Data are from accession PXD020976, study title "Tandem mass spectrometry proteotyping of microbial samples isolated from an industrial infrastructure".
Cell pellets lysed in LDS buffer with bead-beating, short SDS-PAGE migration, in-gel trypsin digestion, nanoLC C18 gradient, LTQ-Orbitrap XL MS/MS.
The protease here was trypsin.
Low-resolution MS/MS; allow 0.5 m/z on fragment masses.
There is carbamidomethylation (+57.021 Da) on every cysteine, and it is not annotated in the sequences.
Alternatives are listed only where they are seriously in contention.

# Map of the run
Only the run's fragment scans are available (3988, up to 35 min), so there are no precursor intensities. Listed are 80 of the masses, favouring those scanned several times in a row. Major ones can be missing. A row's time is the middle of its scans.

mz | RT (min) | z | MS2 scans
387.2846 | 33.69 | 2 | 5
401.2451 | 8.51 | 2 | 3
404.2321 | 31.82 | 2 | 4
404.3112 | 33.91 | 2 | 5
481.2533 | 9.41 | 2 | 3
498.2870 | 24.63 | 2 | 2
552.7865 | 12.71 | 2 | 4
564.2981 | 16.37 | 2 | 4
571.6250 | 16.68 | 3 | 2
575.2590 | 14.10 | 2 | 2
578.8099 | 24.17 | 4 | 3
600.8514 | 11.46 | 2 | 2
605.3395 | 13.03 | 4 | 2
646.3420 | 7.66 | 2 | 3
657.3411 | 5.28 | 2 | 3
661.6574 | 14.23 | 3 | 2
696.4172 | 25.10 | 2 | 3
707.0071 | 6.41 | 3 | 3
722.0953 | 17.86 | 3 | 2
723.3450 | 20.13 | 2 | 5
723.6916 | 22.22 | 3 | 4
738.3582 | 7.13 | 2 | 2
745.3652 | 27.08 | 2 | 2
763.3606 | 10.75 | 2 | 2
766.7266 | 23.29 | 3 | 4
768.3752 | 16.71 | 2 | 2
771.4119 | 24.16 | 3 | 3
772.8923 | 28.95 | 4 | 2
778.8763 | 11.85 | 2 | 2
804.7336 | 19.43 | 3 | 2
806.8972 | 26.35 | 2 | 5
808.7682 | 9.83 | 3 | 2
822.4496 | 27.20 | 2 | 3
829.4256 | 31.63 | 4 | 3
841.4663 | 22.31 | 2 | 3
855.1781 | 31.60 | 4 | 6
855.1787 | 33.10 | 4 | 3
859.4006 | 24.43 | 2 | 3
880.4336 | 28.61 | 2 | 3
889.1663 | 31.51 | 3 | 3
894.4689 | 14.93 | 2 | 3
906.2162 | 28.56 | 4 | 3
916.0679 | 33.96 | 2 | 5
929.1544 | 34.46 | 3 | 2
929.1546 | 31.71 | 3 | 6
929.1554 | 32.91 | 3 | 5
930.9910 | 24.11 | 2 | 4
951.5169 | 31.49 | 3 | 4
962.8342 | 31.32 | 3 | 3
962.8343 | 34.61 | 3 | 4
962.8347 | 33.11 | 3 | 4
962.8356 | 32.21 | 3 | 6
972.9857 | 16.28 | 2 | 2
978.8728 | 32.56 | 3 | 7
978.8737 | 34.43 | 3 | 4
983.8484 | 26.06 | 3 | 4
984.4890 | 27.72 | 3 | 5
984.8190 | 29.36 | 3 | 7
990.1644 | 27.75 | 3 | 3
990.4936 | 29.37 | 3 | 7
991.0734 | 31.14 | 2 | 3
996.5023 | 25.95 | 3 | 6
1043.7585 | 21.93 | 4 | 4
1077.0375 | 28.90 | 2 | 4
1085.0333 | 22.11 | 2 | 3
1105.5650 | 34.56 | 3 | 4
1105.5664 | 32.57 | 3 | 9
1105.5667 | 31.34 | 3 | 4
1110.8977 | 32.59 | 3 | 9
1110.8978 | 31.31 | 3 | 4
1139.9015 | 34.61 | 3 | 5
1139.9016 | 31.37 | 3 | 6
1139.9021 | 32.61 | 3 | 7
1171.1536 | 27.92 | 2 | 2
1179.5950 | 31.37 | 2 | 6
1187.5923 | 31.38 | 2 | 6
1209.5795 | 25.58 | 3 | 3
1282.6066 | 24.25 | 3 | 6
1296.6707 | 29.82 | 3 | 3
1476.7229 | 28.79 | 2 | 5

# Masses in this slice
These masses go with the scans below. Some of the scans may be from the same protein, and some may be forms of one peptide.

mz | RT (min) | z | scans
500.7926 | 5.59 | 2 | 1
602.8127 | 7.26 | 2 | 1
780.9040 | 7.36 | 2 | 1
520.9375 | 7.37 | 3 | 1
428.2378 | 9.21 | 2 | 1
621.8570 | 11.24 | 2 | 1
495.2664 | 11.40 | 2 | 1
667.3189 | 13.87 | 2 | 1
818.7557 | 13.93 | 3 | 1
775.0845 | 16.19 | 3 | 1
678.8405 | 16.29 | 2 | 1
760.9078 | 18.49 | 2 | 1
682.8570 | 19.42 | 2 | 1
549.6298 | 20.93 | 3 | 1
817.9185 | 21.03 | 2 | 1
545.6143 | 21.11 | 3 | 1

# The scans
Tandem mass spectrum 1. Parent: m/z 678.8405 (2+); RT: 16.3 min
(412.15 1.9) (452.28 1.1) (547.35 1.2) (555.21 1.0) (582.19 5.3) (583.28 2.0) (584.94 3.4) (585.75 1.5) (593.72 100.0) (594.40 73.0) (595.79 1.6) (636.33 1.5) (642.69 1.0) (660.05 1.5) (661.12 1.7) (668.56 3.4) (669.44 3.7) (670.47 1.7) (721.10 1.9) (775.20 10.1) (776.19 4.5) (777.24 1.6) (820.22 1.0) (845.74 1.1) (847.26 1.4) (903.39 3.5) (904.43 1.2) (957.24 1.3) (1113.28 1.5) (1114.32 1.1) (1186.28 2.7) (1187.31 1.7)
Peptide candidates:
#1 AVPWQPMSAGQGK [fairly confident, 90%]
From: Efflux RND transporter periplasmic adaptor subunit (acrA, A0A2P4RGL7, Ralstonia pickettii)
Fragment annotation:
(412.15 1.9)[none] (452.28 1.1)[none] (547.35 1.2)[none] (555.21 1.0)[none] (582.19 5.3)[b5] (583.28 2.0)[b5 isotope] (584.94 3.4)[y11-18^2] (585.75 1.5)[none] (593.72 100.0)[y11^2] (594.40 73.0)[none] (595.79 1.6)[none] (636.33 1.5)[none] (642.69 1.0)[none] (660.05 1.5)[none] (661.12 1.7)[none] (668.56 3.4)[none] (669.44 3.7)[none] (670.47 1.7)[none] (721.10 1.9)[none] (775.20 10.1)[y8] (776.19 4.5)[y8 isotope] (777.24 1.6)[none] (820.22 1.0)[none] (845.74 1.1)[none] (847.26 1.4)[none] (903.39 3.5)[y9] (904.43 1.2)[y9 isotope] (957.24 1.3)[none] (1113.28 1.5)[none] (1114.32 1.1)[none] (1186.28 2.7)[y11] (1187.31 1.7)[y11 isotope]

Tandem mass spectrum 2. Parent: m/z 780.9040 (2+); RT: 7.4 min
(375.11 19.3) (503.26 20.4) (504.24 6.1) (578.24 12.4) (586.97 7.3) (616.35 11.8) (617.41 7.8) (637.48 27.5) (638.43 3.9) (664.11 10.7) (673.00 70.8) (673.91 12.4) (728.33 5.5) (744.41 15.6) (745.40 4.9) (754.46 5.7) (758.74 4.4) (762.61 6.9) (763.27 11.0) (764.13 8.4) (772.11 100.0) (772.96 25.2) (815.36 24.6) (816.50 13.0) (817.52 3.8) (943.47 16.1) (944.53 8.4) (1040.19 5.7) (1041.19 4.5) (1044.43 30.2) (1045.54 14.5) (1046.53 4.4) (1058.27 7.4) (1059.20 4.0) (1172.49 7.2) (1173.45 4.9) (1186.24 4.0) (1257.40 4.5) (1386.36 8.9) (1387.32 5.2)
Peptide candidates:
#1 SEATQTQAQLKAER [confident, 99%]
From: Efflux RND transporter periplasmic adaptor subunit (acrA, A0A2P4RGL7, Ralstonia pickettii)
Fragment annotation:
(375.11 19.3)[y3] (503.26 20.4)[y4] (504.24 6.1)[y4 isotope] (578.24 12.4)[none] (586.97 7.3)[y10^2] (616.35 11.8)[y5] (617.41 7.8)[none] (637.48 27.5)[y11^2] (638.43 3.9)[none] (664.11 10.7)[none] (673.00 70.8)[y12^2] (673.91 12.4)[none] (728.33 5.5)[none] (744.41 15.6)[y6] (745.40 4.9)[y6 isotope] (754.46 5.7)[none] (758.74 4.4)[none] (762.61 6.9)[none] (763.27 11.0)[none] (764.13 8.4)[none] (772.11 100.0)[precursor-18^2] (772.96 25.2)[none] (815.36 24.6)[y7] (816.50 13.0)[y7 isotope] (817.52 3.8)[none] (943.47 16.1)[y8] (944.53 8.4)[y8 isotope] (1040.19 5.7)[none] (1041.19 4.5)[none] (1044.43 30.2)[y9] (1045.54 14.5)[y9 isotope] (1046.53 4.4)[none] (1058.27 7.4)[b10] (1059.20 4.0)[b10 isotope] (1172.49 7.2)[y10] (1173.45 4.9)[y10 isotope] (1186.24 4.0)[none] (1257.40 4.5)[b12] (1386.36 8.9)[b13] (1387.32 5.2)[b13 isotope]

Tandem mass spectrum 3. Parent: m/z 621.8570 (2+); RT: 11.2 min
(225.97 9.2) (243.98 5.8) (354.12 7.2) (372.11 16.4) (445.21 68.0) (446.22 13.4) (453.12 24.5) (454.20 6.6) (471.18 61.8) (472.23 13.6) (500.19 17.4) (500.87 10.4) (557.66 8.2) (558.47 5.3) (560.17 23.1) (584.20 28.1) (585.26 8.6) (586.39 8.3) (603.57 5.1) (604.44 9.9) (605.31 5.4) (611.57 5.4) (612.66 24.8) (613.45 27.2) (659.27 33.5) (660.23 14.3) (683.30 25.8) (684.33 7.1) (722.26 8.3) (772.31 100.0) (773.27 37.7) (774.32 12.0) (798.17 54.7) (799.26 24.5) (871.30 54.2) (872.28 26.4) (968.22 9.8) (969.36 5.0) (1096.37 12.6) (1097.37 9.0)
Peptide candidates:
#1 AGDKVIVDGLQK [confident, 99%]
From: Efflux RND transporter periplasmic adaptor subunit (acrA, A0A2P4RGL7, Ralstonia pickettii)
Fragment annotation:
(225.97 9.2)[b3-18] (243.98 5.8)[b3] (354.12 7.2)[b4-18] (372.11 16.4)[b4] (445.21 68.0)[y4] (446.22 13.4)[y4 isotope] (453.12 24.5)[b5-18] (454.20 6.6)[none] (471.18 61.8)[b5] (472.23 13.6)[b5 isotope] (500.19 17.4)[y9^2] (500.87 10.4)[none] (557.66 8.2)[y10^2] (558.47 5.3)[none] (560.17 23.1)[y5] (584.20 28.1)[b6] (585.26 8.6)[b6 isotope] (586.39 8.3)[none] (603.57 5.1)[none] (604.44 9.9)[none] (605.31 5.4)[none] (611.57 5.4)[none] (612.66 24.8)[precursor-18^2] (613.45 27.2)[none] (659.27 33.5)[y6] (660.23 14.3)[y6 isotope] (683.30 25.8)[b7] (684.33 7.1)[b7 isotope] (722.26 8.3)[none] (772.31 100.0)[y7] (773.27 37.7)[y7 isotope] (774.32 12.0)[none] (798.17 54.7)[b8] (799.26 24.5)[b8 isotope] (871.30 54.2)[y8] (872.28 26.4)[y8 isotope] (968.22 9.8)[none] (969.36 5.0)[none] (1096.37 12.6)[none] (1097.37 9.0)[none]

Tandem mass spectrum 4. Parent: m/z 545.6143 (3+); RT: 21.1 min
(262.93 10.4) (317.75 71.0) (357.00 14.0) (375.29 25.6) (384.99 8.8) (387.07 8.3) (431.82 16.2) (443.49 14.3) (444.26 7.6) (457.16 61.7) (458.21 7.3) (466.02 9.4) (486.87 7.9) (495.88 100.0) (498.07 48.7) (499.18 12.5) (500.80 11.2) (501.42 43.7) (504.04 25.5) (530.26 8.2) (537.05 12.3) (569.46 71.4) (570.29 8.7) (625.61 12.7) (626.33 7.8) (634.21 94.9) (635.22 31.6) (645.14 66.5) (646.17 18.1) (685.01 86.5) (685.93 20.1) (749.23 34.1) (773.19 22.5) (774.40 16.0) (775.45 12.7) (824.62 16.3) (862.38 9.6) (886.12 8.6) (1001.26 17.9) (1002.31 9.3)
Peptide candidates:
#1 AGQQLFQIDPAQYR [confident, 99%]
From: Efflux RND transporter periplasmic adaptor subunit (acrA, A0A2P4RGL7, Ralstonia pickettii)
Fragment annotation:
(262.93 10.4)[none] (317.75 71.0)[y5^2] (357.00 14.0)[a4] (375.29 25.6)[y6^2] (384.99 8.8)[b4] (387.07 8.3)[b7^2] (431.82 16.2)[y7^2] (443.49 14.3)[b8^2] (444.26 7.6)[none] (457.16 61.7)[none] (458.21 7.3)[none] (466.02 9.4)[y3] (486.87 7.9)[y8-18^2] (495.88 100.0)[y8^2] (498.07 48.7)[b5] (499.18 12.5)[b5 isotope] (500.80 11.2)[none] (501.42 43.7)[b9^2] (504.04 25.5)[none] (530.26 8.2)[none] (537.05 12.3)[y4] (569.46 71.4)[y9^2] (570.29 8.7)[none] (625.61 12.7)[y10^2] (626.33 7.8)[none] (634.21 94.9)[y5] (635.22 31.6)[y5 isotope] (645.14 66.5)[b6] (646.17 18.1)[b6 isotope] (685.01 86.5)[none] (685.93 20.1)[none] (749.23 34.1)[y6] (773.19 22.5)[b7] (774.40 16.0)[none] (775.45 12.7)[none] (824.62 16.3)[none] (862.38 9.6)[y7] (886.12 8.6)[none] (1001.26 17.9)[b9] (1002.31 9.3)[b9 isotope]

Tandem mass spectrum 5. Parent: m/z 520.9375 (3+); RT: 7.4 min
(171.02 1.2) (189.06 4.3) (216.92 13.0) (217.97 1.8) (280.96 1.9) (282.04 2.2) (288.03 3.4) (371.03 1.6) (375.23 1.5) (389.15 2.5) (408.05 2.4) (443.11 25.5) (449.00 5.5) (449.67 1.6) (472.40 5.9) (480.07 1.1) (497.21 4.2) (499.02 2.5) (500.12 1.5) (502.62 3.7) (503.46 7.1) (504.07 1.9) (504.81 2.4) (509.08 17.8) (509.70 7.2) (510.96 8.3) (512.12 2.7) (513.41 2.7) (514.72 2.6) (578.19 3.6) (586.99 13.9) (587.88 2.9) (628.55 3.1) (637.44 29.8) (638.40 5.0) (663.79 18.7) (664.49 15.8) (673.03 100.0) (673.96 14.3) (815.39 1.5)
Same neutral mass as scan 2, at another charge and at about the same time. The peaks in common include scan 2's y7, y10^2, y11^2 and y12^2.
Peptide candidates:
#1 SEATQTQAQLKAER [confident, 99%]
From: Efflux RND transporter periplasmic adaptor subunit (acrA, A0A2P4RGL7, Ralstonia pickettii)
Fragment annotation:
(171.02 1.2)[none] (189.06 4.3)[a2] (216.92 13.0)[b2] (217.97 1.8)[none] (280.96 1.9)[none] (282.04 2.2)[none] (288.03 3.4)[b3] (371.03 1.6)[none] (375.23 1.5)[none] (389.15 2.5)[b4] (408.05 2.4)[y7^2] (443.11 25.5)[y12-18^3] (449.00 5.5)[y12^3] (449.67 1.6)[none] (472.40 5.9)[y8^2] (480.07 1.1)[none] (497.21 4.2)[none] (499.02 2.5)[none] (500.12 1.5)[none] (502.62 3.7)[none] (503.46 7.1)[none] (504.07 1.9)[none] (504.81 2.4)[none] (509.08 17.8)[none] (509.70 7.2)[none] (510.96 8.3)[none] (512.12 2.7)[none] (513.41 2.7)[none] (514.72 2.6)[none] (578.19 3.6)[none] (586.99 13.9)[y10^2] (587.88 2.9)[none] (628.55 3.1)[none] (637.44 29.8)[y11^2] (638.40 5.0)[none] (663.79 18.7)[y12-18^2] (664.49 15.8)[none] (673.03 100.0)[y12^2] (673.96 14.3)[none] (815.39 1.5)[y7]

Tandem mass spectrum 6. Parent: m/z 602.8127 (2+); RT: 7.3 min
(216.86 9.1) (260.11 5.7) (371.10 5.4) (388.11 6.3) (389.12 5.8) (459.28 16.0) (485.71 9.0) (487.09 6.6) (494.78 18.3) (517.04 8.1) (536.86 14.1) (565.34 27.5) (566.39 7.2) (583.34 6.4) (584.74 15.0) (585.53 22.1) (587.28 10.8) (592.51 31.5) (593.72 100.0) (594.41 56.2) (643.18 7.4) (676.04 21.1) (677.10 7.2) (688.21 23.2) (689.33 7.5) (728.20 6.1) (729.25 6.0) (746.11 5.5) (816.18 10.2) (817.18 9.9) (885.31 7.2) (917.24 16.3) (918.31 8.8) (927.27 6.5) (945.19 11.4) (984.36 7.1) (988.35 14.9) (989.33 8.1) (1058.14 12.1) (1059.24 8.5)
Relative to scan 2, this peptide measures about 356.18 Da lighter. Recurring here: that scan's b10. Shifted by that mass: that scan's y5 to 260.11 (y2 here), y6 to 388.11 (y3 here), y8 to 587.28 (y5 here), y9 to 688.21 (y6 here), y10 to 816.18 (y7 here).
Peptide candidates:
#1 SEATQTQAQLK [confident, 99%]
From: Efflux RND transporter periplasmic adaptor subunit (acrA, A0A2P4RGL7, Ralstonia pickettii)
Fragment annotation:
(216.86 9.1)[b2] (260.11 5.7)[y2] (371.10 5.4)[none] (388.11 6.3)[y3] (389.12 5.8)[none] (459.28 16.0)[y4 or y8^2] (485.71 9.0)[y9-18^2] (487.09 6.6)[none] (494.78 18.3)[y9^2] (517.04 8.1)[b5] (536.86 14.1)[none] (565.34 27.5)[none] (566.39 7.2)[none] (583.34 6.4)[none] (584.74 15.0)[none] (585.53 22.1)[none] (587.28 10.8)[y5] (592.51 31.5)[none] (593.72 100.0)[precursor-18^2] (594.41 56.2)[none] (643.18 7.4)[none] (676.04 21.1)[none] (677.10 7.2)[none] (688.21 23.2)[y6] (689.33 7.5)[y6 isotope] (728.20 6.1)[b7-18] (729.25 6.0)[none] (746.11 5.5)[b7] (816.18 10.2)[y7] (817.18 9.9)[none] (885.31 7.2)[none] (917.24 16.3)[y8] (918.31 8.8)[y8 isotope] (927.27 6.5)[b9-18] (945.19 11.4)[b9] (984.36 7.1)[none] (988.35 14.9)[y9] (989.33 8.1)[y9 isotope] (1058.14 12.1)[b10] (1059.24 8.5)[b10 isotope]

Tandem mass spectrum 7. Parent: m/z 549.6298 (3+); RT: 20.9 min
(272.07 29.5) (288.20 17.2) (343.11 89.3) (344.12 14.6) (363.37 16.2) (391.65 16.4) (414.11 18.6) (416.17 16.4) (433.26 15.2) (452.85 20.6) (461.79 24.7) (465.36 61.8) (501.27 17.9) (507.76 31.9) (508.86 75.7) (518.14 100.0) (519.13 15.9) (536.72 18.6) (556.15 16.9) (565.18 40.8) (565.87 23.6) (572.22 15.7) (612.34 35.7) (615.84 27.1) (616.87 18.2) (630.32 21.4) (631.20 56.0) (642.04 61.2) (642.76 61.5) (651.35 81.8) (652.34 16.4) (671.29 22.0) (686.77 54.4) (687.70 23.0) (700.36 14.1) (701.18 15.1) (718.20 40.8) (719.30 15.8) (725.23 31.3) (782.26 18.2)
Peptide candidates:
#1 VAFDAANQSGGIKGRR [tentative, 45%]
#2 other [tentative, 55%]
From: ABC transporter substrate-binding protein (DEE74_26550, A0A2P4RFU9, Ralstonia pickettii), if the peptide is right
Fragment annotation:
(272.07 29.5)[none] (288.20 17.2)[none] (343.11 89.3)[none] (344.12 14.6)[none] (363.37 16.2)[none] (391.65 16.4)[none] (414.11 18.6)[none] (416.17 16.4)[y8^2 or b4-17] (433.26 15.2)[b4] (452.85 20.6)[b9^2] (461.79 24.7)[none] (465.36 61.8)[none] (501.27 17.9)[none] (507.76 31.9)[none] (508.86 75.7)[none] (518.14 100.0)[none] (519.13 15.9)[none] (536.72 18.6)[y10^2] (556.15 16.9)[none] (565.18 40.8)[none] (565.87 23.6)[none] (572.22 15.7)[y11^2] (612.34 35.7)[none] (615.84 27.1)[none] (616.87 18.2)[none] (630.32 21.4)[b13^2] (631.20 56.0)[none] (642.04 61.2)[none] (642.76 61.5)[none] (651.35 81.8)[none] (652.34 16.4)[none] (671.29 22.0)[b7-18] (686.77 54.4)[none] (687.70 23.0)[none] (700.36 14.1)[none] (701.18 15.1)[none] (718.20 40.8)[none] (719.30 15.8)[none] (725.23 31.3)[none] (782.26 18.2)[none]

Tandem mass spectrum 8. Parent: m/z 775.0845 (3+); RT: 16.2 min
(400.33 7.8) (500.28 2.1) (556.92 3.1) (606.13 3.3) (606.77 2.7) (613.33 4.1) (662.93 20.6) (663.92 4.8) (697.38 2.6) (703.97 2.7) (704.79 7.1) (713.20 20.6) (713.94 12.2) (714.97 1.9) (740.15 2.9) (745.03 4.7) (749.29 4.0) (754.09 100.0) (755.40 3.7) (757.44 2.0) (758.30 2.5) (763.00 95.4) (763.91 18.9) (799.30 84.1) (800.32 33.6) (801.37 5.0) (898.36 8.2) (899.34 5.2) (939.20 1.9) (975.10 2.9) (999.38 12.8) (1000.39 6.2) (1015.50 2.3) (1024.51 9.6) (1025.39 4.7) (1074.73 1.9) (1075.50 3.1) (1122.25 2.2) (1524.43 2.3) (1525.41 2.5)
Peptide candidates:
#1 ARLEQAVDEQAITVPQQAVTR [fairly confident, 90%]
From: Efflux RND transporter periplasmic adaptor subunit (acrA, A0A2P4RGL7, Ralstonia pickettii)
Fragment annotation:
(400.33 7.8)[y7^2] (500.28 2.1)[y9^2] (556.92 3.1)[y10^2] (606.13 3.3)[b11^2] (606.77 2.7)[none] (613.33 4.1)[none] (662.93 20.6)[b12^2] (663.92 4.8)[none] (697.38 2.6)[none] (703.97 2.7)[none] (704.79 7.1)[none] (713.20 20.6)[b13^2] (713.94 12.2)[none] (714.97 1.9)[none] (740.15 2.9)[none] (745.03 4.7)[none] (749.29 4.0)[none] (754.09 100.0)[b14-18^2] (755.40 3.7)[none] (757.44 2.0)[none] (758.30 2.5)[none] (763.00 95.4)[b14^2] (763.91 18.9)[none] (799.30 84.1)[y7] (800.32 33.6)[y7 isotope] (801.37 5.0)[none] (898.36 8.2)[y8] (899.34 5.2)[y8 isotope] (939.20 1.9)[none] (975.10 2.9)[b18^2] (999.38 12.8)[y9] (1000.39 6.2)[y9 isotope] (1015.50 2.3)[b19-18^2] (1024.51 9.6)[b19^2] (1025.39 4.7)[none] (1074.73 1.9)[none] (1075.50 3.1)[none] (1122.25 2.2)[none] (1524.43 2.3)[none] (1525.41 2.5)[none]

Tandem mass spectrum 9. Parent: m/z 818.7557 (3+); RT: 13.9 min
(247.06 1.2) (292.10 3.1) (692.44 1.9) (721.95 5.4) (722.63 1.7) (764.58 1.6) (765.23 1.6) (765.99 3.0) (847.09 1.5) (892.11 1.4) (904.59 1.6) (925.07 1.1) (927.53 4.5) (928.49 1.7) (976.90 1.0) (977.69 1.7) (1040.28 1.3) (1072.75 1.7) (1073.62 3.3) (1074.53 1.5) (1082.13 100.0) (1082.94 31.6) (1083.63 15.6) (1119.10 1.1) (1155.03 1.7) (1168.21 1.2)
Peptide candidates:
#1 YKPLVATNAISKQDYDDATAAAK [confident, 99%]
From: Efflux RND transporter periplasmic adaptor subunit (acrA, A0A2P4RGL7, Ralstonia pickettii)
Fragment annotation:
(247.06 1.2)[none] (292.10 3.1)[b2] (692.44 1.9)[none] (721.95 5.4)[y21^3] (722.63 1.7)[none] (764.58 1.6)[none] (765.23 1.6)[none] (765.99 3.0)[none] (847.09 1.5)[none] (892.11 1.4)[none] (904.59 1.6)[none] (925.07 1.1)[none] (927.53 4.5)[y18^2] (928.49 1.7)[none] (976.90 1.0)[none] (977.69 1.7)[none] (1040.28 1.3)[none] (1072.75 1.7)[none] (1073.62 3.3)[none] (1074.53 1.5)[none] (1082.13 100.0)[y21^2] (1082.94 31.6)[none] (1083.63 15.6)[b20^2] (1119.10 1.1)[none] (1155.03 1.7)[none] (1168.21 1.2)[none]

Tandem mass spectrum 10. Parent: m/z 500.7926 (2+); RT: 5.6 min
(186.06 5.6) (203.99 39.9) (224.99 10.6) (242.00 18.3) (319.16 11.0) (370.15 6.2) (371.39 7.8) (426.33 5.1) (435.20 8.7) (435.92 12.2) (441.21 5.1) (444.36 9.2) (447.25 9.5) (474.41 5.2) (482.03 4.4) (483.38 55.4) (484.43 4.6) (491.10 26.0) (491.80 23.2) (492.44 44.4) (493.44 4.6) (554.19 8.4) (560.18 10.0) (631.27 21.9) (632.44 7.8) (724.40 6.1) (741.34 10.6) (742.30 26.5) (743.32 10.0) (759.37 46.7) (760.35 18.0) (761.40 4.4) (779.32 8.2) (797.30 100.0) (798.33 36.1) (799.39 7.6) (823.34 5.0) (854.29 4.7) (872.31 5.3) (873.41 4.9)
Peptide candidates:
#1 LQQALKDGK [confident, 99%]
From: Efflux RND transporter periplasmic adaptor subunit (acrA, A0A2P4RGL7, Ralstonia pickettii)
Fragment annotation:
(186.06 5.6)[y2-18] (203.99 39.9)[y2] (224.99 10.6)[b2-17] (242.00 18.3)[b2] (319.16 11.0)[y3] (370.15 6.2)[b3] (371.39 7.8)[none] (426.33 5.1)[none] (435.20 8.7)[y8-18^2] (435.92 12.2)[none] (441.21 5.1)[b4] (444.36 9.2)[y8^2] (447.25 9.5)[y4] (474.41 5.2)[none] (482.03 4.4)[none] (483.38 55.4)[none] (484.43 4.6)[none] (491.10 26.0)[none] (491.80 23.2)[precursor-18^2] (492.44 44.4)[none] (493.44 4.6)[none] (554.19 8.4)[b5] (560.18 10.0)[y5] (631.27 21.9)[y6] (632.44 7.8)[y6 isotope] (724.40 6.1)[none] (741.34 10.6)[y7-18] (742.30 26.5)[y7-17] (743.32 10.0)[y7-17 isotope] (759.37 46.7)[y7] (760.35 18.0)[y7 isotope] (761.40 4.4)[none] (779.32 8.2)[b7-18] (797.30 100.0)[b7] (798.33 36.1)[b7 isotope] (799.39 7.6)[none] (823.34 5.0)[none] (854.29 4.7)[b8] (872.31 5.3)[none] (873.41 4.9)[none]

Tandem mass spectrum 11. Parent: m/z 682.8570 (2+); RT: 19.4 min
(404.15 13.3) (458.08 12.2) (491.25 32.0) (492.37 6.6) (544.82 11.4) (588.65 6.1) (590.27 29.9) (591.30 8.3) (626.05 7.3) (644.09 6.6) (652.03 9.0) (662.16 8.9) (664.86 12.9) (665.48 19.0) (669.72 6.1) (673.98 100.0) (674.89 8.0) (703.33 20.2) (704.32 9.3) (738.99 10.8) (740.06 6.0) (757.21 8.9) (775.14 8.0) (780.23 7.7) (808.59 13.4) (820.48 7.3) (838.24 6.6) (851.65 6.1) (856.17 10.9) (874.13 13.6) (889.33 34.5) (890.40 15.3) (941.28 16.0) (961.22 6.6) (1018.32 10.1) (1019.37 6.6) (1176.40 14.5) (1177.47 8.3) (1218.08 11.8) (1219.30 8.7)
Peptide candidates:
#1 STGTEWIVSSGLK [confident, 99%]
From: Efflux RND transporter periplasmic adaptor subunit (acrA, A0A2P4RGL7, Ralstonia pickettii)
Fragment annotation:
(404.15 13.3)[y4] (458.08 12.2)[b5-18] (491.25 32.0)[y5] (492.37 6.6)[y5 isotope] (544.82 11.4)[none] (588.65 6.1)[y11^2] (590.27 29.9)[y6] (591.30 8.3)[y6 isotope] (626.05 7.3)[none] (644.09 6.6)[b6-18] (652.03 9.0)[none] (662.16 8.9)[b6] (664.86 12.9)[none] (665.48 19.0)[none] (669.72 6.1)[none] (673.98 100.0)[precursor-18^2] (674.89 8.0)[none] (703.33 20.2)[y7] (704.32 9.3)[y7 isotope] (738.99 10.8)[none] (740.06 6.0)[none] (757.21 8.9)[b7-18] (775.14 8.0)[b7] (780.23 7.7)[none] (808.59 13.4)[none] (820.48 7.3)[none] (838.24 6.6)[none] (851.65 6.1)[none] (856.17 10.9)[b8-18] (874.13 13.6)[b8] (889.33 34.5)[y8] (890.40 15.3)[y8 isotope] (941.28 16.0)[none] (961.22 6.6)[b9] (1018.32 10.1)[y9] (1019.37 6.6)[y9 isotope] (1176.40 14.5)[y11] (1177.47 8.3)[y11 isotope] (1218.08 11.8)[none] (1219.30 8.7)[none]

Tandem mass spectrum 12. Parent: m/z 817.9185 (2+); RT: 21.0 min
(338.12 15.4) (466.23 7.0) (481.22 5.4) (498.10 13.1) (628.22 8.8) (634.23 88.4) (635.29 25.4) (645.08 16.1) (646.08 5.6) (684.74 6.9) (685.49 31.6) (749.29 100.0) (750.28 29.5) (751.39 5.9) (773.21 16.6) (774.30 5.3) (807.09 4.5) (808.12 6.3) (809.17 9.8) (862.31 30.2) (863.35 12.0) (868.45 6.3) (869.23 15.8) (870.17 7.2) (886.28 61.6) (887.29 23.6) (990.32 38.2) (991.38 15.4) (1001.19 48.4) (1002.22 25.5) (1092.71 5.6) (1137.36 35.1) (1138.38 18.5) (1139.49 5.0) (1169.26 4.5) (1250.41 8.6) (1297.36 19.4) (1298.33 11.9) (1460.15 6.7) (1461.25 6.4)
Same neutral mass as scan 4, at another charge and at about the same time. Recurring here: that scan's b5, b6, b7, b9, y3, y5, y6 and y7.
Peptide candidates:
#1 AGQQLFQIDPAQYR [confident, 99%]
From: Efflux RND transporter periplasmic adaptor subunit (acrA, A0A2P4RGL7, Ralstonia pickettii)
Fragment annotation:
(338.12 15.4)[y2] (466.23 7.0)[y3] (481.22 5.4)[b5-17] (498.10 13.1)[b5] (628.22 8.8)[b6-17] (634.23 88.4)[y5] (635.29 25.4)[y5 isotope] (645.08 16.1)[b6] (646.08 5.6)[b6 isotope] (684.74 6.9)[none] (685.49 31.6)[none] (749.29 100.0)[y6] (750.28 29.5)[y6 isotope] (751.39 5.9)[none] (773.21 16.6)[b7] (774.30 5.3)[b7 isotope] (807.09 4.5)[none] (808.12 6.3)[none] (809.17 9.8)[none] (862.31 30.2)[y7] (863.35 12.0)[y7 isotope] (868.45 6.3)[b8-18] (869.23 15.8)[b8-17] (870.17 7.2)[b8-17 isotope] (886.28 61.6)[b8] (887.29 23.6)[b8 isotope] (990.32 38.2)[y8] (991.38 15.4)[y8 isotope] (1001.19 48.4)[b9] (1002.22 25.5)[b9 isotope] (1092.71 5.6)[none] (1137.36 35.1)[y9] (1138.38 18.5)[y9 isotope] (1139.49 5.0)[none] (1169.26 4.5)[b11] (1250.41 8.6)[y10] (1297.36 19.4)[b12] (1298.33 11.9)[b12 isotope] (1460.15 6.7)[none] (1461.25 6.4)[none]

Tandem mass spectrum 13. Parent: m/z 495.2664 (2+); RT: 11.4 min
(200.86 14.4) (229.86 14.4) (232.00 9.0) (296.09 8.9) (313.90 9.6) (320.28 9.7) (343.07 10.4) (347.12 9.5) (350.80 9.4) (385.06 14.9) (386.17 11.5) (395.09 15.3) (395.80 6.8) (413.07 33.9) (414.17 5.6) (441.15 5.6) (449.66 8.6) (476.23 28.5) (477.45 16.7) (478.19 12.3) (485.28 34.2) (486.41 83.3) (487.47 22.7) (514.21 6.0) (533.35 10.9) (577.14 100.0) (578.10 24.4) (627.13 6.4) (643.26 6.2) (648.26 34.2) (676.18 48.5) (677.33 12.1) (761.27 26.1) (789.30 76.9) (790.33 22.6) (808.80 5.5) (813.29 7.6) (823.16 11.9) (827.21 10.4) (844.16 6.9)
Peptide candidates:
#1 VTLVTEDGR [confident, 99%]
From: Efflux RND transporter periplasmic adaptor subunit (acrA, A0A2P4RGL7, Ralstonia pickettii)
Fragment annotation:
(200.86 14.4)[b2] (229.86 14.4)[none] (232.00 9.0)[y2] (296.09 8.9)[b3-18] (313.90 9.6)[b3] (320.28 9.7)[none] (343.07 10.4)[none] (347.12 9.5)[y3] (350.80 9.4)[none] (385.06 14.9)[none] (386.17 11.5)[none] (395.09 15.3)[b4-18 or y7^2] (395.80 6.8)[none] (413.07 33.9)[b4] (414.17 5.6)[b4 isotope] (441.15 5.6)[none] (449.66 8.6)[none] (476.23 28.5)[y4] (477.45 16.7)[none] (478.19 12.3)[none] (485.28 34.2)[none] (486.41 83.3)[precursor-18^2] (487.47 22.7)[none] (514.21 6.0)[b5] (533.35 10.9)[none] (577.14 100.0)[y5] (578.10 24.4)[y5 isotope] (627.13 6.4)[none] (643.26 6.2)[b6] (648.26 34.2)[none] (676.18 48.5)[y6] (677.33 12.1)[y6 isotope] (761.27 26.1)[none] (789.30 76.9)[y7] (790.33 22.6)[y7 isotope] (808.80 5.5)[none] (813.29 7.6)[none] (823.16 11.9)[none] (827.21 10.4)[none] (844.16 6.9)[none]

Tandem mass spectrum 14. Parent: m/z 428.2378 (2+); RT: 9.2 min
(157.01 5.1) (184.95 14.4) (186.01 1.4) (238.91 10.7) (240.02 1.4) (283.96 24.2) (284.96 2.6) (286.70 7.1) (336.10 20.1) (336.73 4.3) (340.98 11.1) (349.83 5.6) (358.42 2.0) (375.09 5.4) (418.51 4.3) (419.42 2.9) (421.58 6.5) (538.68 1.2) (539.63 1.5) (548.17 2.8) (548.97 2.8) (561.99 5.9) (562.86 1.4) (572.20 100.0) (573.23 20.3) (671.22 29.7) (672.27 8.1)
Peptide candidates:
#1 AIVPNADR [fairly confident, 90%]
From: Efflux RND transporter periplasmic adaptor subunit (acrA, A0A2P4RGL7, Ralstonia pickettii)
Fragment annotation:
(157.01 5.1)[none] (184.95 14.4)[b2] (186.01 1.4)[none] (238.91 10.7)[none] (240.02 1.4)[none] (283.96 24.2)[b3] (284.96 2.6)[none] (286.70 7.1)[y5^2] (336.10 20.1)[y6^2] (336.73 4.3)[none] (340.98 11.1)[none] (349.83 5.6)[none] (358.42 2.0)[none] (375.09 5.4)[none] (418.51 4.3)[none] (419.42 2.9)[none] (421.58 6.5)[none] (538.68 1.2)[none] (539.63 1.5)[none] (548.17 2.8)[b6-18] (548.97 2.8)[none] (561.99 5.9)[none] (562.86 1.4)[none] (572.20 100.0)[y5] (573.23 20.3)[y5 isotope] (671.22 29.7)[y6] (672.27 8.1)[y6 isotope]

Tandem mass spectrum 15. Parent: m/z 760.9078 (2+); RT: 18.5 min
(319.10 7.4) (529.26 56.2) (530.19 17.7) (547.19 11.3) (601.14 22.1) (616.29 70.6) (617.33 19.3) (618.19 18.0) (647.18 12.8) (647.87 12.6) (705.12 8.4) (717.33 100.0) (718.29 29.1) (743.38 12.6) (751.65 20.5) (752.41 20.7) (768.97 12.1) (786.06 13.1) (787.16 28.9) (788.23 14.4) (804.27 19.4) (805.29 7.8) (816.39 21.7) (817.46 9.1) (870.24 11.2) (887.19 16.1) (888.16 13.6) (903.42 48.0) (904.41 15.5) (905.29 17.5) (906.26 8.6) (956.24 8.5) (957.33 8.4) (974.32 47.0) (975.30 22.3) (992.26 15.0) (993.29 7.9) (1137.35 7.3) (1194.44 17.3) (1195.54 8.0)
Peptide candidates:
#1 LNVGYASVTSPISGR [confident, 99%]
From: Efflux RND transporter periplasmic adaptor subunit (acrA, A0A2P4RGL7, Ralstonia pickettii)
Fragment annotation:
(319.10 7.4)[y3] (529.26 56.2)[y5] (530.19 17.7)[none] (547.19 11.3)[b5] (601.14 22.1)[b6-17] (616.29 70.6)[y6] (617.33 19.3)[y6 isotope] (618.19 18.0)[none] (647.18 12.8)[y13^2] (647.87 12.6)[none] (705.12 8.4)[b7] (717.33 100.0)[y7] (718.29 29.1)[y7 isotope] (743.38 12.6)[none] (751.65 20.5)[precursor-18^2] (752.41 20.7)[none] (768.97 12.1)[none] (786.06 13.1)[none] (787.16 28.9)[b8-17] (788.23 14.4)[b8-17 isotope] (804.27 19.4)[b8] (805.29 7.8)[b8 isotope] (816.39 21.7)[y8] (817.46 9.1)[y8 isotope] (870.24 11.2)[none] (887.19 16.1)[b9-18] (888.16 13.6)[none] (903.42 48.0)[y9] (904.41 15.5)[y9 isotope] (905.29 17.5)[b9] (906.26 8.6)[b9 isotope] (956.24 8.5)[none] (957.33 8.4)[none] (974.32 47.0)[y10] (975.30 22.3)[y10 isotope] (992.26 15.0)[b10] (993.29 7.9)[b10 isotope] (1137.35 7.3)[y11] (1194.44 17.3)[y12] (1195.54 8.0)[y12 isotope]

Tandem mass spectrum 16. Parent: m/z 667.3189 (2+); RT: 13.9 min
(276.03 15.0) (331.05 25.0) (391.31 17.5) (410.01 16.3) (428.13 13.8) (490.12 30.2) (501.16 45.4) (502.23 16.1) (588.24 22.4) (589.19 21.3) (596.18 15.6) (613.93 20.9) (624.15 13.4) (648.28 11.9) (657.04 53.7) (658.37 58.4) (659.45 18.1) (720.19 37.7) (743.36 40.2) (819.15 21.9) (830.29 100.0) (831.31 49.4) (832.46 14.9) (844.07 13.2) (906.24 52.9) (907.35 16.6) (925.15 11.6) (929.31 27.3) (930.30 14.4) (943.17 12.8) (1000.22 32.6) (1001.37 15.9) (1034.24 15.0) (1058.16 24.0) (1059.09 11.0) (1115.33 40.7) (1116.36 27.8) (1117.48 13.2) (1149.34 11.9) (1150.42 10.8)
Peptide candidates:
#1 SPDGASVMVVDEK [confident, 99%]
From: Efflux RND transporter periplasmic adaptor subunit (acrA, A0A2P4RGL7, Ralstonia pickettii)
Fragment annotation:
(276.03 15.0)[y2] (331.05 25.0)[none] (391.31 17.5)[none] (410.01 16.3)[b5-18 or y7^2] (428.13 13.8)[b5] (490.12 30.2)[y4] (501.16 45.4)[none] (502.23 16.1)[none] (588.24 22.4)[none] (589.19 21.3)[none] (596.18 15.6)[b7-18] (613.93 20.9)[b7] (624.15 13.4)[none] (648.28 11.9)[none] (657.04 53.7)[none] (658.37 58.4)[precursor-18^2] (659.45 18.1)[none] (720.19 37.7)[y6] (743.36 40.2)[none] (819.15 21.9)[y7] (830.29 100.0)[none] (831.31 49.4)[none] (832.46 14.9)[none] (844.07 13.2)[b9] (906.24 52.9)[y8] (907.35 16.6)[y8 isotope] (925.15 11.6)[b10-18] (929.31 27.3)[none] (930.30 14.4)[none] (943.17 12.8)[b10] (1000.22 32.6)[none] (1001.37 15.9)[none] (1034.24 15.0)[y10] (1058.16 24.0)[b11] (1059.09 11.0)[b11 isotope] (1115.33 40.7)[none] (1116.36 27.8)[none] (1117.48 13.2)[none] (1149.34 11.9)[y11] (1150.42 10.8)[y11 isotope]

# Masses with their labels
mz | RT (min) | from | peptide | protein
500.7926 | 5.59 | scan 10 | LQQALKDGK | acrA
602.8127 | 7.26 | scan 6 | SEATQTQAQLK | acrA
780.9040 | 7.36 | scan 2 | SEATQTQAQLKAER | acrA
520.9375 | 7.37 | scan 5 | SEATQTQAQLKAER | acrA
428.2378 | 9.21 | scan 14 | AIVPNADR | acrA
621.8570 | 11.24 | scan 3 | AGDKVIVDGLQK | acrA
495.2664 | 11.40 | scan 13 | VTLVTEDGR | acrA
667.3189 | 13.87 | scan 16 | SPDGASVMVVDEK | acrA
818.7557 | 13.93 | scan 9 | YKPLVATNAISKQDYDDATAAAK | acrA
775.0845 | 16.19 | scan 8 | ARLEQAVDEQAITVPQQAVTR | acrA
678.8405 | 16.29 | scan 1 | AVPWQPMSAGQGK | acrA
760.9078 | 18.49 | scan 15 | LNVGYASVTSPISGR | acrA
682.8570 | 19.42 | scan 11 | STGTEWIVSSGLK | acrA
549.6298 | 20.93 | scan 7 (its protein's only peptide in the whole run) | VAFDAANQSGGIKGRR (only a guess) | ABC transporter substrate-binding protein (A0A2P4RFU9), if the peptide is right (rests on one peptide)
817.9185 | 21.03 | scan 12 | AGQQLFQIDPAQYR | acrA
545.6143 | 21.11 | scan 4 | AGQQLFQIDPAQYR | acrA

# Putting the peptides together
- Scans 1, 2, 3, 4, 5, 6, 8, 9, 10, 11, 12, 13, 14, 15 and 16: 13 peptides of Efflux RND transporter periplasmic adaptor subunit (acrA, A0A2P4RGL7, Ralstonia pickettii). These scans cover residues 90-103, 116-152, 170-184, 227-235, 246-254, 280-287, 297-330, 343-367 and 376-388 of its 423 residues.